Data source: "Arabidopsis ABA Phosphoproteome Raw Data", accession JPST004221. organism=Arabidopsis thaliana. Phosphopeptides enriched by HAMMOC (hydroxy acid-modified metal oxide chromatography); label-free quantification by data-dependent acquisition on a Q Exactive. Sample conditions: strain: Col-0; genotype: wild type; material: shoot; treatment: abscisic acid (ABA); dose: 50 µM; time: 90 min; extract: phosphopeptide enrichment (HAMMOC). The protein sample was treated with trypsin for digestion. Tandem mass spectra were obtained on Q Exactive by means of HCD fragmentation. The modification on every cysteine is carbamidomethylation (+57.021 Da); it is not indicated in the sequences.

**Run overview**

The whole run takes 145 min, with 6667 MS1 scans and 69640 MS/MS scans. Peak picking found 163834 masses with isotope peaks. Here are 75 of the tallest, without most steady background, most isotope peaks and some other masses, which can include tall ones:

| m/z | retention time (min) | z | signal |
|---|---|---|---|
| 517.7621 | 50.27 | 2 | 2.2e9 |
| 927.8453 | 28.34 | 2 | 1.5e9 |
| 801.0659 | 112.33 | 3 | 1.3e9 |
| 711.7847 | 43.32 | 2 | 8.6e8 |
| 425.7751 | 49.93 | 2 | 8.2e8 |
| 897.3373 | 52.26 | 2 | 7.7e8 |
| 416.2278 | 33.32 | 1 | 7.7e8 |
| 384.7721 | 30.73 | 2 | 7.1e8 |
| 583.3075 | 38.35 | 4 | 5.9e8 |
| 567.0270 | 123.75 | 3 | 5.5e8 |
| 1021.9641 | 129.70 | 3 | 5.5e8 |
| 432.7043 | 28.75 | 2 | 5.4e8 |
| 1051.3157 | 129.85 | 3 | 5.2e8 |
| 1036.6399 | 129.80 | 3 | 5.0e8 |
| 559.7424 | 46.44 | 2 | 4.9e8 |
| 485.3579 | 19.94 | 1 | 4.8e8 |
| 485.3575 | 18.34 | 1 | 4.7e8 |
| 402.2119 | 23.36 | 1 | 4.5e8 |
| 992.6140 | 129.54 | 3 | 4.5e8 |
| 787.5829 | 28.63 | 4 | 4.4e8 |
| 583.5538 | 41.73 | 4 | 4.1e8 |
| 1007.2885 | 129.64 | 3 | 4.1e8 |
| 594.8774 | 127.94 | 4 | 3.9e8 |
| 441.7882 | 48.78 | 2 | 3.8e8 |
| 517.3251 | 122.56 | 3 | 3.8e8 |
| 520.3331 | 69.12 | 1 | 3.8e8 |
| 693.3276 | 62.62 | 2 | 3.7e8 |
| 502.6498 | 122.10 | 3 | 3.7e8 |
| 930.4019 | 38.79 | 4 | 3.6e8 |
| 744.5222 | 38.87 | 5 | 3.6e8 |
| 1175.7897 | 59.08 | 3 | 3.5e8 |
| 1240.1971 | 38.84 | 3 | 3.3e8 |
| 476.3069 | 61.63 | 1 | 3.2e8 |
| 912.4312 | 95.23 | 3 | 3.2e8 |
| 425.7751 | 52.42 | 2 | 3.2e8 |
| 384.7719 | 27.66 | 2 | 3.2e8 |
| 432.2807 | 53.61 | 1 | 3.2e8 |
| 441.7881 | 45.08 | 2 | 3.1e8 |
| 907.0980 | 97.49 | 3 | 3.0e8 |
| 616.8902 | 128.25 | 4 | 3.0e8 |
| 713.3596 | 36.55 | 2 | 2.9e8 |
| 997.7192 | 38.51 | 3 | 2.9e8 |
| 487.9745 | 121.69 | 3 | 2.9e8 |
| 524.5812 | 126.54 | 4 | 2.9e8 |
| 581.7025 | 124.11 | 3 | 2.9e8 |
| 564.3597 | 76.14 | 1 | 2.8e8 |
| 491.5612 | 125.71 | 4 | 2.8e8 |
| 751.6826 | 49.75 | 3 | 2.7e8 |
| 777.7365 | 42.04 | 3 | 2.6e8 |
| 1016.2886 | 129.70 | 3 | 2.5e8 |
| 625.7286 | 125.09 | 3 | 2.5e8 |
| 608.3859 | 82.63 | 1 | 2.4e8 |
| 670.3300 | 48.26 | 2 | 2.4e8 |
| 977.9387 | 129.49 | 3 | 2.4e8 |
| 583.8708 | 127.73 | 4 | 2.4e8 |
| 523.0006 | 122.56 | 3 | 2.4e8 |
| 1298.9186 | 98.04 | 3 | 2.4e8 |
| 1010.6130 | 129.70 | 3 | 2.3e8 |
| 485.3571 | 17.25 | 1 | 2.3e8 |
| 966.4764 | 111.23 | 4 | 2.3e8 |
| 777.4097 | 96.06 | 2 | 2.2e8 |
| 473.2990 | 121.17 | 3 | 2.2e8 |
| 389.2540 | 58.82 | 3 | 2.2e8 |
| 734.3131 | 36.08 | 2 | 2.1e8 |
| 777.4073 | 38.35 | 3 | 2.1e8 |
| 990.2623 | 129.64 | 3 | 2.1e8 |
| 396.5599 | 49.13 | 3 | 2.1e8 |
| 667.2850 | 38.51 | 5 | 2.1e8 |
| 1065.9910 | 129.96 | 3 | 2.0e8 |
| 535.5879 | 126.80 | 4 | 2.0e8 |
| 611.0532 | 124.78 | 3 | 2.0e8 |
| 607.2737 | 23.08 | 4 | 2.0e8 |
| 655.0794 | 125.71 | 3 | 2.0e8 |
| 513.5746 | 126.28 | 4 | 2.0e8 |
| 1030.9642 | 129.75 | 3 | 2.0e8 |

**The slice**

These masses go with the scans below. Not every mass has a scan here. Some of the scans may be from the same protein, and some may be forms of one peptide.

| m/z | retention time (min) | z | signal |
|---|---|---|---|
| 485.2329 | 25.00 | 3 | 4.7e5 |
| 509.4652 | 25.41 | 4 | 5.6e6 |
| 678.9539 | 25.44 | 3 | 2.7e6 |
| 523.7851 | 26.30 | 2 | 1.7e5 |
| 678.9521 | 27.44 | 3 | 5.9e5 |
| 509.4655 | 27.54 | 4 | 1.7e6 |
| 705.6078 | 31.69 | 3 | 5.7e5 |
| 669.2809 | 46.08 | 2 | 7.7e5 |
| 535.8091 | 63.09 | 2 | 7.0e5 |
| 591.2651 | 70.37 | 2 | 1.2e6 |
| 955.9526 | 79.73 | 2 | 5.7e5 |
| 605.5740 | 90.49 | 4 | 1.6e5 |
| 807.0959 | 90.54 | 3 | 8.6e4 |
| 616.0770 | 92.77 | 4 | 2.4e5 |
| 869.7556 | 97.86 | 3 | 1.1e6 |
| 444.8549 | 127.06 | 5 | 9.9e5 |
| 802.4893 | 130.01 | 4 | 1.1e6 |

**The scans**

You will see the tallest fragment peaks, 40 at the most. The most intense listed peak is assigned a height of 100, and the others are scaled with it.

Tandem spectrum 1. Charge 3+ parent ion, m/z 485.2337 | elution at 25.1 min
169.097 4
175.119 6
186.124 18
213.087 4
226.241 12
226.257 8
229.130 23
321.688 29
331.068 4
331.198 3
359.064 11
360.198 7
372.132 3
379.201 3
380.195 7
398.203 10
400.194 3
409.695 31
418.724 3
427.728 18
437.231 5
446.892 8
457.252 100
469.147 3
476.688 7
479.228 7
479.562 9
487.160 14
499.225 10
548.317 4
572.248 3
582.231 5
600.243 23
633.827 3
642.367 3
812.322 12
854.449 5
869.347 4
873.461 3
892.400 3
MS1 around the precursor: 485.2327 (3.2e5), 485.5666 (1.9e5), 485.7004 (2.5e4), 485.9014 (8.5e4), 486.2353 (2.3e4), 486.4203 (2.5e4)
Annotated peaks: y4 (457.252), y6^2 (321.688), y4^2 (229.130), b4 (600.243), y8^2 (427.728), internal GK (186.124), b3 (487.160), b6 (812.322), b2 (359.064), internal PDGK (398.203), b8^2 (499.225), parent-NH3^3 (479.562), y11^3 (446.892), parent-H2O^3 (479.228), y3 (360.198), y1 (175.119), b4-H2O (582.231), y8 (854.449), y10^2 (548.317), internal PD (213.087), internal PA (169.097), a2 (331.068), b7 (869.347), y6 (642.367), b3-H2O (469.147), internal Y[Phospho]K (372.132), a4 (572.248), y7^2 (379.201), y8-H2O^2 (418.724)
What it could be:
1. DY[Phospho]KIPDGKPANR [99%]

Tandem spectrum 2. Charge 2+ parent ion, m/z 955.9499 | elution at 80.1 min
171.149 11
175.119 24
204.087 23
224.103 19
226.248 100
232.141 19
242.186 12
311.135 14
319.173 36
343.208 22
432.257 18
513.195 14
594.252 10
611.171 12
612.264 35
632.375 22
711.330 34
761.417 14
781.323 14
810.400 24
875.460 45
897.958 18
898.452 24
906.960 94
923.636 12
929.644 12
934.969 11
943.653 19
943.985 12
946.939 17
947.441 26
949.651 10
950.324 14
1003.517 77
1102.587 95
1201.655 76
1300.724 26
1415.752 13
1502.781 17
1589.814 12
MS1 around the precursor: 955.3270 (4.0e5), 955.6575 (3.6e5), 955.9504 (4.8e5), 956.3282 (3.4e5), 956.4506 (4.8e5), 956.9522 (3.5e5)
Annotated peaks: y10 (1102.587), parent-H3PO4^2 (906.960), y9 (1003.517), y11 (1201.655), y8 (875.460), y3 (319.173), b7-H3PO4 (612.264), b8-H3PO4 (711.330), y12 (1300.724), parent-NH3^2 (947.441), y1 (175.119), b9-H3PO4 (810.400), y6 (632.375), y2 (232.141), b3-H3PO4 (224.103), y4 (432.257), y14 (1502.781), parent-H2O^2 (946.939), b6-H3PO4 (513.195), y7 (761.417), b4-H3PO4 (311.135), y13 (1415.752), b6 (611.171), y15 (1589.814)
What it could be:
1. S[Phospho]PGSSDVVVQNESLLSGR [98%]

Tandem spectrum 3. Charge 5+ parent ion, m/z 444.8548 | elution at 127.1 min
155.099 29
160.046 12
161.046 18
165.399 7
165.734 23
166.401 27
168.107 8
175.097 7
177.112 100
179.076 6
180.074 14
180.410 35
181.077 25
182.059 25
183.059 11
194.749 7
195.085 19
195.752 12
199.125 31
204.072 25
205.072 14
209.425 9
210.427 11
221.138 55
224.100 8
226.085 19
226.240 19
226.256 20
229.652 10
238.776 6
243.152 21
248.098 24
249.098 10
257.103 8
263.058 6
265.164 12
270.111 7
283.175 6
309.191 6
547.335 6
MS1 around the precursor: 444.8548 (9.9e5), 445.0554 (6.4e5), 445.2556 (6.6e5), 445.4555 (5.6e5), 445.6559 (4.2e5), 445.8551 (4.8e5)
Annotated peaks: none
What it could be: no reliable match

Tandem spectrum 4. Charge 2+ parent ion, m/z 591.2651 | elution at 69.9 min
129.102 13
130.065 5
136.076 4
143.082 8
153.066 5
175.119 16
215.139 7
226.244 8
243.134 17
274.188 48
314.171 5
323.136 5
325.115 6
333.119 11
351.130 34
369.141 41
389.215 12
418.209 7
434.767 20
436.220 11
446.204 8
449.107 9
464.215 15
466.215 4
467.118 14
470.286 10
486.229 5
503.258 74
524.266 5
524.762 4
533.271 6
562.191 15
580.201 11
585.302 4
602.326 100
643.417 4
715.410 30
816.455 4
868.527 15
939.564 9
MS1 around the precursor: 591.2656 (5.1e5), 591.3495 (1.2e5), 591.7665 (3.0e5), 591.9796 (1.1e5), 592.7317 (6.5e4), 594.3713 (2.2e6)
Annotated peaks: y5 (602.326), y4 (503.258), y2 (274.188), b4-H3PO4 (369.141), y6 (715.410), y1 (175.119), b5-H2O (562.191), b4 (467.118), y3 (389.215), b5 (580.201), b4-H2O (449.107), internal TL (215.139), y4-NH3 (486.229), y5-NH3 (585.302), y7 (816.455)
What it could be:
1. [Gln->pyro-Glu]-QSS[Phospho]TLVNDVR [70%]
2. [Gln->pyro-Glu]-QS[Phospho]STLVNDVR [25%]
Probably mixed in: LEAPQLAQIAK [z=2] - b2 (243.134), b3 (314.171), y6 (643.417), y8 (868.527), y9 (939.564)

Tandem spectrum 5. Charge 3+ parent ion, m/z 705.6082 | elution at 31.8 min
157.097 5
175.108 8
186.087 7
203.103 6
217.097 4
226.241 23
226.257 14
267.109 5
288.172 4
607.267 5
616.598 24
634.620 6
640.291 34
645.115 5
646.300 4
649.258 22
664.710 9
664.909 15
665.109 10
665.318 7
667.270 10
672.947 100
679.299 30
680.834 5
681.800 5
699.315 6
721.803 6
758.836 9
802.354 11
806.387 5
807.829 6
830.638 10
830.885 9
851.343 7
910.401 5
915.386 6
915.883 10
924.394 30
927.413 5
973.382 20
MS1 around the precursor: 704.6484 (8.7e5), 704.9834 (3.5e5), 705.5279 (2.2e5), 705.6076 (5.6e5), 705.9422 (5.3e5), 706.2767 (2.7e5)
Annotated peaks: parent-H3PO4^3 (672.947), y9-H2O (973.382), y16-H3PO4^2 (802.354), y17-H2O^2 (915.883), y15-H3PO4^2 (758.836), y16^2 (851.343), y15^2 (807.829), y13^2 (721.803)
What it could be:
1. VS[Phospho]FSGDLNHSGSHSGSHS[Phospho]R [15%]
2. VS[Phospho]FSGDLNHSGSHS[Phospho]GSHSR [15%]
3. VS[Phospho]FSGDLNHSGSHSGS[Phospho]HSR [10%]
4. VS[Phospho]FSGDLNHSGS[Phospho]HSGSHSR [10%]

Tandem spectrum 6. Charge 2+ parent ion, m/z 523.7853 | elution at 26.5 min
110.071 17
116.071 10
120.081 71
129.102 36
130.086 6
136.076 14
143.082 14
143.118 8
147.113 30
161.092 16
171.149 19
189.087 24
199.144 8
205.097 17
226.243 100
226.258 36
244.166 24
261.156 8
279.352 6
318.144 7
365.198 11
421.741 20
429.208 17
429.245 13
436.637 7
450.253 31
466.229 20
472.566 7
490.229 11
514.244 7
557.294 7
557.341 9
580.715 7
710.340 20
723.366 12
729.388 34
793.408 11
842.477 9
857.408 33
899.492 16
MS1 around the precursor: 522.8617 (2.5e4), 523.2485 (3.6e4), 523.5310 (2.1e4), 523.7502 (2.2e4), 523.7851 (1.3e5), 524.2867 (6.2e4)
Annotated peaks: immonium F (120.081), y1-H2O (129.102), y7 (729.388), y9^2 (450.253), y1 (147.113), y8^2 (421.741), b2 (205.097), y9 (899.492), y4 (429.245), y7^2 (365.198), b5 (490.229), y5 (557.341), y8 (842.477), y2 (261.156), y1-NH3 (130.086)
What it could be:
1. FGLGDKPANK [99%]

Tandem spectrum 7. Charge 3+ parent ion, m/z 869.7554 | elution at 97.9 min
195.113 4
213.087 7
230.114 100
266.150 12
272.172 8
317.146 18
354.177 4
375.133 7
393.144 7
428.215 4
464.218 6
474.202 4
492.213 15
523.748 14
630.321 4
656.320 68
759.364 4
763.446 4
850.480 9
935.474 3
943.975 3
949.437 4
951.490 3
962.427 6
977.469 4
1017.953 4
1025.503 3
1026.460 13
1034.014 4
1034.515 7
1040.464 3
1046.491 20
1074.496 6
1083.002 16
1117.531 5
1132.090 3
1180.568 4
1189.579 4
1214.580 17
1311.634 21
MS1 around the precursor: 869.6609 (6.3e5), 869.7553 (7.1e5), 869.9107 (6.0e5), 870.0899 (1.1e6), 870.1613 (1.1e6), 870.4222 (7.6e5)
Annotated peaks: none
What it could be: no peptide assigned

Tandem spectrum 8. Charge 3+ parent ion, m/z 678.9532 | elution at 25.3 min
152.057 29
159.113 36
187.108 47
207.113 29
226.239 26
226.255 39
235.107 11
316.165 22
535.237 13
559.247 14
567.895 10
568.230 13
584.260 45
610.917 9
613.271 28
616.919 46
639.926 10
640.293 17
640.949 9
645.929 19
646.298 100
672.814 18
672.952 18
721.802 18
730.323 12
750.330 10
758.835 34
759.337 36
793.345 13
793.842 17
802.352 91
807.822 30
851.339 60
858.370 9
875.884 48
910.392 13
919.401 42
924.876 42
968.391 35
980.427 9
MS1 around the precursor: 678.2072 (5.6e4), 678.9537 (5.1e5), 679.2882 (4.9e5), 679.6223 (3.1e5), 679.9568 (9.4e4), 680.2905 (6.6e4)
Annotated peaks: parent-H3PO4^3 (646.298), y16-H3PO4^2 (802.352), y16^2 (851.339), y17-H3PO4^2 (875.884), b2 (187.108), y17^3 (616.919), y17^2 (924.876), y18-H3PO4^2 (919.401), a2 (159.113), y15-H3PO4^2 isotope (759.337), y18^2 (968.391), y15-H3PO4^2 (758.835), y15^2 (807.822), internal SF-CO (207.113), y6-NH3 (613.271), b3-H2O (316.165), y18^3 (645.929), y13-H3PO4^2 (672.814), parent-H2O^3 (672.952), y13^2 (721.802), y11-H3PO4^2 (559.247), y16^3 isotope (568.230), y14-H3PO4^2 (730.323), internal SF (235.107), y16^3 (567.895), y7-NH3 (750.330), y10-H3PO4 (980.427)
What it could be:
1. VSFSGDLNHSGS[Phospho]HSGSHSR [20%]
2. VSFSGDLNHSGSHS[Phospho]GSHSR [20%]
3. VSFSGDLNHS[Phospho]GSHSGSHSR [20%]
4. VSFSGDLNHSGSHSGSHS[Phospho]R [15%]

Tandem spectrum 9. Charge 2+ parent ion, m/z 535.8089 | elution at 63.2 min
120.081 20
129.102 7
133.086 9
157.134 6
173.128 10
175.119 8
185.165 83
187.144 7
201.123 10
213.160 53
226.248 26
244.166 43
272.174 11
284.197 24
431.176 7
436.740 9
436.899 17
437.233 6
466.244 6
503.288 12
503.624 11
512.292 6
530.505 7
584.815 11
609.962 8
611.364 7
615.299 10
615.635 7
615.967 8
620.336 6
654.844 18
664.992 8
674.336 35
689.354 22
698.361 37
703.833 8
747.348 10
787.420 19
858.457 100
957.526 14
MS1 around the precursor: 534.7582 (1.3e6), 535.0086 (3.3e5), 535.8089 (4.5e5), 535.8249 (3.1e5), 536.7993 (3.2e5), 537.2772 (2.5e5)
Annotated peaks: y8 (858.457), a2 (185.165), b2 (213.160), y2 (244.166), y6 (674.336), b3 (284.197), y7 (787.420), y9 (957.526), internal IS (201.123), internal IS-CO (173.128), y1-H2O (129.102), internal SLDD (431.176)
What it could be:
1. IVAISLDDPK [99%]

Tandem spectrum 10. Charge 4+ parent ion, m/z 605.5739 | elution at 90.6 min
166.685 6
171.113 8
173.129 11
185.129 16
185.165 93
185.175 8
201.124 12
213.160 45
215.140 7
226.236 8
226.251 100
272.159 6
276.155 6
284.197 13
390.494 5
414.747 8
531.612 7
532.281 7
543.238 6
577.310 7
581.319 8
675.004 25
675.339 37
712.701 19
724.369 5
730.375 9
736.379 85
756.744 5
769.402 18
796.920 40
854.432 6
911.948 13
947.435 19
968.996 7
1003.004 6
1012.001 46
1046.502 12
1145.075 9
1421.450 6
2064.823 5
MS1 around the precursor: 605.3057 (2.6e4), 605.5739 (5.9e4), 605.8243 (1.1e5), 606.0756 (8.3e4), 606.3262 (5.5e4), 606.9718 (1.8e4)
Annotated peaks: a2 (185.165), y20^3 (736.379), y18^2 (1012.001), b2 (213.160), y14^2 (796.920), y12-H2O^2 (675.339), y18^3 (675.004), y19^3 (712.701), y8 (947.435), y21^3 (769.402), internal AI (185.129), y16^2 (911.948), b3 (284.197), internal IS (201.124), y9 (1046.502), internal IS-CO (173.129), y21-NH3^2 (1145.075), internal VA (171.113), y14^3 (531.612), y15^2 (854.432), y18-H2O^2 (1003.004), internal AIS (272.159), y2 (276.155)
What it could be:
1. IVAISLDDPKAHLVNDVEDVEK [90%]

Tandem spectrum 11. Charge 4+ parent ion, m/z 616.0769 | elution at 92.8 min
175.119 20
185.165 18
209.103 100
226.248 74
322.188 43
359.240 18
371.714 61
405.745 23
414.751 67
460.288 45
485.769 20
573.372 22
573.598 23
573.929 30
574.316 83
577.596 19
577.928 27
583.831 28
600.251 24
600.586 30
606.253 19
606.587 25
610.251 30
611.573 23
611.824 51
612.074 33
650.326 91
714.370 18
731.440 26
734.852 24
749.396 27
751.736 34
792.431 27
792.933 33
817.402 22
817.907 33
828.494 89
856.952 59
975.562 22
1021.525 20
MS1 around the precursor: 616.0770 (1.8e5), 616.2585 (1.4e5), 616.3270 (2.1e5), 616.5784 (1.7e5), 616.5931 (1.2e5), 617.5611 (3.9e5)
Annotated peaks: b2 (209.103), b6 (650.326), y8 (828.494), y8^2 (414.751), y15^2 (856.952), parent-NH3^4 (611.824), y4 (460.288), b3 (322.188), y20^3 (751.736), parent-NH3^4 isotope (612.074), b14^2 isotope (817.907), y14^2 isotope (792.933), y14^2 (792.431), b7 (749.396), y7 (731.440), y8-H2O^2 (405.745), parent-H2O^4 (611.573), b14^2 (817.402), y5 (573.372), y9 (975.562), y1 (175.119), y3 (359.240)
What it could be:
1. AHLVNDVEDVEKHFPGTLTAIR [99%]

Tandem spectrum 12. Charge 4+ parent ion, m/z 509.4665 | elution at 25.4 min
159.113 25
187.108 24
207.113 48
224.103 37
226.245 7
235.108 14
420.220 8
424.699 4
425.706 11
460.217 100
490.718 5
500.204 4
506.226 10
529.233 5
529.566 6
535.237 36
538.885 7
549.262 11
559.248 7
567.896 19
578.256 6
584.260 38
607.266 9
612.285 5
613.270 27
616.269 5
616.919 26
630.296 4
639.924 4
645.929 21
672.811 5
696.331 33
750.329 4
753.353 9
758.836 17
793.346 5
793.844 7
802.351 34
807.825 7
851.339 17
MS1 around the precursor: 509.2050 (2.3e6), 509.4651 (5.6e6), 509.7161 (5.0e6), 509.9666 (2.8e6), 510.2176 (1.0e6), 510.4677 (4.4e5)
Annotated peaks: b5-H2O (460.217), internal SF-CO (207.113), y16-H3PO4^2 (802.351), y6-NH3 (613.270), y17^3 (616.919), a2 (159.113), b2 (187.108), y18^3 (645.929), y16^3 (567.896), y15-H3PO4^2 (758.836), y16^2 (851.339), internal SF (235.108), y15^2 (807.825), y11-H3PO4^2 (559.248), y15^3 (538.885), y6-H2O (612.285), y12-H3PO4^2 (616.269), y13-H3PO4^2 (672.811), y10-H3PO4^2 (490.718), y6 (630.296), y7-NH3 (750.329)
What it could be:
1. VSFSGDLNHS[Phospho]GSHSGSHSR [40%]
2. VSFSGDLNHSGS[Phospho]HSGSHSR [40%]
3. VSFSGDLNHSGSHSGSHS[Phospho]R [10%]
4. VSFSGDLNHSGSHSGS[Phospho]HSR [5%]

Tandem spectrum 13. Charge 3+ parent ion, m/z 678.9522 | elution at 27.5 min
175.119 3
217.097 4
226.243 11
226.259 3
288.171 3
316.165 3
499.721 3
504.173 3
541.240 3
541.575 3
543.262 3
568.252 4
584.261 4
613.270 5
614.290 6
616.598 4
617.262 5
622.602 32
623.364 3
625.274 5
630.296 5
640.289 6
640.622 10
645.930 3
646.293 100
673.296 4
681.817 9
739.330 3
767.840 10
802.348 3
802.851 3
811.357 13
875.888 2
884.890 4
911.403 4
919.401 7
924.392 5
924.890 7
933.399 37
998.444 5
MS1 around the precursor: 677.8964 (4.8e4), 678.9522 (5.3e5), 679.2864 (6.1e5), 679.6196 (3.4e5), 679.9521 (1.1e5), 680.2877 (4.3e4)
Annotated peaks: parent-H3PO4^3 (646.293), y16^2 (811.357), y15^2 (767.840), y13^2 (681.817), y18-H3PO4^2 (919.401), y6-NH3 (613.270), y6 (630.296), y12^2 (625.274), y10 (998.444), y9 (911.403), y11^2 (568.252), y17^2 (884.890), y16^3 isotope (541.575), y16-NH3^2 (802.851), y16^3 (541.240), b3-H3PO4 (316.165), y10^2 (499.721), y1 (175.119), y5 (543.262), y18^3 (645.930), y16-H2O^2 (802.348), y14^2 (739.330), y17-H2O^2 (875.888)
What it could be:
1. VS[Phospho]FSGDLNHSGSHSGSHSR [90%]
2. VSFS[Phospho]GDLNHSGSHSGSHSR [10%]

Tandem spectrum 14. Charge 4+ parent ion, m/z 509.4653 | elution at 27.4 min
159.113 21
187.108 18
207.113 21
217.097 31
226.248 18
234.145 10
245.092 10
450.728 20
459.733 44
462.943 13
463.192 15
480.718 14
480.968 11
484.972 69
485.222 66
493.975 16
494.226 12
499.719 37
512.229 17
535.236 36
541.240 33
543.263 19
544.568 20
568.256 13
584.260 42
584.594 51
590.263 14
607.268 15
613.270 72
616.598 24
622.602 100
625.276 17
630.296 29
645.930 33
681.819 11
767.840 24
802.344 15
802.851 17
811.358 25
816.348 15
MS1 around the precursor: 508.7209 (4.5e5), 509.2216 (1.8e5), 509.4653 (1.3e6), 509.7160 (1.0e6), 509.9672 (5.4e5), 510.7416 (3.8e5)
Same neutral mass as scan 13, in a different charge state and at about the same time. A modification may sit on another residue here, which would move the fragments between the two sites. Recurring here: that scan's y5, y6, y10^2, y11^2, y12^2, y13^2, y15^2 and y18^3.
Annotated peaks: y6-NH3 (613.270), parent-H3PO4^4 (484.972), parent-H3PO4^4 isotope (485.222), y10^2 (499.719), y18^3 (645.930), y6 (630.296), y15^2 (767.840), a2 (159.113), y5 (543.263), b2 (187.108), y15^3 (512.229), y12^2 (625.276), y17^4 isotope (463.192), y11^2 (568.256), y17^4 (462.943), y13^2 (681.819)
What it could be:
1. VSFS[Phospho]GDLNHSGSHSGSHSR [65%]
2. VS[Phospho]FSGDLNHSGSHSGSHSR [30%]

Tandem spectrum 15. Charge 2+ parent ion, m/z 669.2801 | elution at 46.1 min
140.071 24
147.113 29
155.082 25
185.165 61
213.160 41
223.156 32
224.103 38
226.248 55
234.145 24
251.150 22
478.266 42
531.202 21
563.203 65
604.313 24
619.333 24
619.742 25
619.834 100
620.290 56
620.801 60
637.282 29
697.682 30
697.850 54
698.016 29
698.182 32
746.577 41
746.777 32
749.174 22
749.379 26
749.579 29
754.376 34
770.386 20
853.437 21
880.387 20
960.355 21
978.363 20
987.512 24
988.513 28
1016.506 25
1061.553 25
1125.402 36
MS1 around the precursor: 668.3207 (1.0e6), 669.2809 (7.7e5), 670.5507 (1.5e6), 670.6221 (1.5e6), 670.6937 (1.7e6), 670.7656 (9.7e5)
Annotated peaks: y9^2 (563.203), a2 (185.165), parent-H3PO4^2 (620.290), y4 (478.266), b2 (213.160), y9 (1125.402), y1 (147.113), parent-CH4SO^2 (637.282), y10^2 (619.742), y2 (234.145), y6-H3PO4 (604.313), y9-CH4SO^2 (531.202), y8-H2O (960.355), y8-H3PO4 (880.387), y8 (978.363)
What it could be:
1. VLM[Oxidation]EM[Oxidation]GS[Phospho]PFSK [99%]

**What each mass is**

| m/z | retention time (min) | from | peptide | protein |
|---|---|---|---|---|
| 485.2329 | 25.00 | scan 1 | DY[Phospho]KIPDGKPANR | PPA6 |
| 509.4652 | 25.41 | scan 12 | VSFSGDLNHS[Phospho]GSHSGSHSR (site uncertain) | ENHANCED DISEASE RESISTANCE protein (DUF1336) (F4JYC1) |
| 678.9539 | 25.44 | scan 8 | VSFSGDLNHSGS[Phospho]HSGSHSR (only a guess) | ENHANCED DISEASE RESISTANCE protein (DUF1336) (F4JYC1), if the peptide is right |
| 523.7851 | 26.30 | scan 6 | FGLGDKPANK | PPA6 |
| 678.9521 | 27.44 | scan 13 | VS[Phospho]FSGDLNHSGSHSGSHSR (site uncertain) | ENHANCED DISEASE RESISTANCE protein (DUF1336) (F4JYC1) |
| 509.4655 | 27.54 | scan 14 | VSFS[Phospho]GDLNHSGSHSGSHSR (site uncertain) | ENHANCED DISEASE RESISTANCE protein (DUF1336) (F4JYC1) |
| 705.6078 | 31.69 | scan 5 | VS[Phospho]FSGDLNHSGSHSGSHS[Phospho]R (only a guess) | ENHANCED DISEASE RESISTANCE protein (DUF1336) (F4JYC1), if the peptide is right |
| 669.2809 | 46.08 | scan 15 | VLM[Oxidation]EM[Oxidation]GS[Phospho]PFSK | GGAT1 |
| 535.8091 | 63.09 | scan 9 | IVAISLDDPK | PPA6 |
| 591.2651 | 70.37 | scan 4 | [Gln->pyro-Glu]-QSS[Phospho]TLVNDVR (site uncertain) | ENHANCED DISEASE RESISTANCE protein (DUF1336) (F4JYC1) |
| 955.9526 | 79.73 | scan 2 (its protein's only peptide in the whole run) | S[Phospho]PGSSDVVVQNESLLSGR | hypothetical protein (A0A7G2F313) (rests on one peptide) |
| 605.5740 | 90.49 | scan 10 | IVAISLDDPKAHLVNDVEDVEK | PPA6 |
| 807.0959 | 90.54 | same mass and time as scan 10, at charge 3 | IVAISLDDPKAHLVNDVEDVEK | PPA6 |
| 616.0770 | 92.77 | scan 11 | AHLVNDVEDVEKHFPGTLTAIR | PPA6 |
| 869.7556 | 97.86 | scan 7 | unknown | - |
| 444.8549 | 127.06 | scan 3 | unknown | - |
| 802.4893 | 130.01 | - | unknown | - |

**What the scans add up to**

- Scans 1, 6, 9, 10 and 11: 5 peptides of Soluble inorganic pyrophosphatase 6, chloroplastic (PPA6, Q9LXC9). These scans cover residues 213-244 and 249-270 of its 300 residues.
- Scans 4, 12, 13 and 14: 2 peptides of ENHANCED DISEASE RESISTANCE protein (DUF1336) (At5g35180, F4JYC1). These scans cover residues 27-45 and 220-229 of its 811 residues. Scans 5 and 8 may belong here too.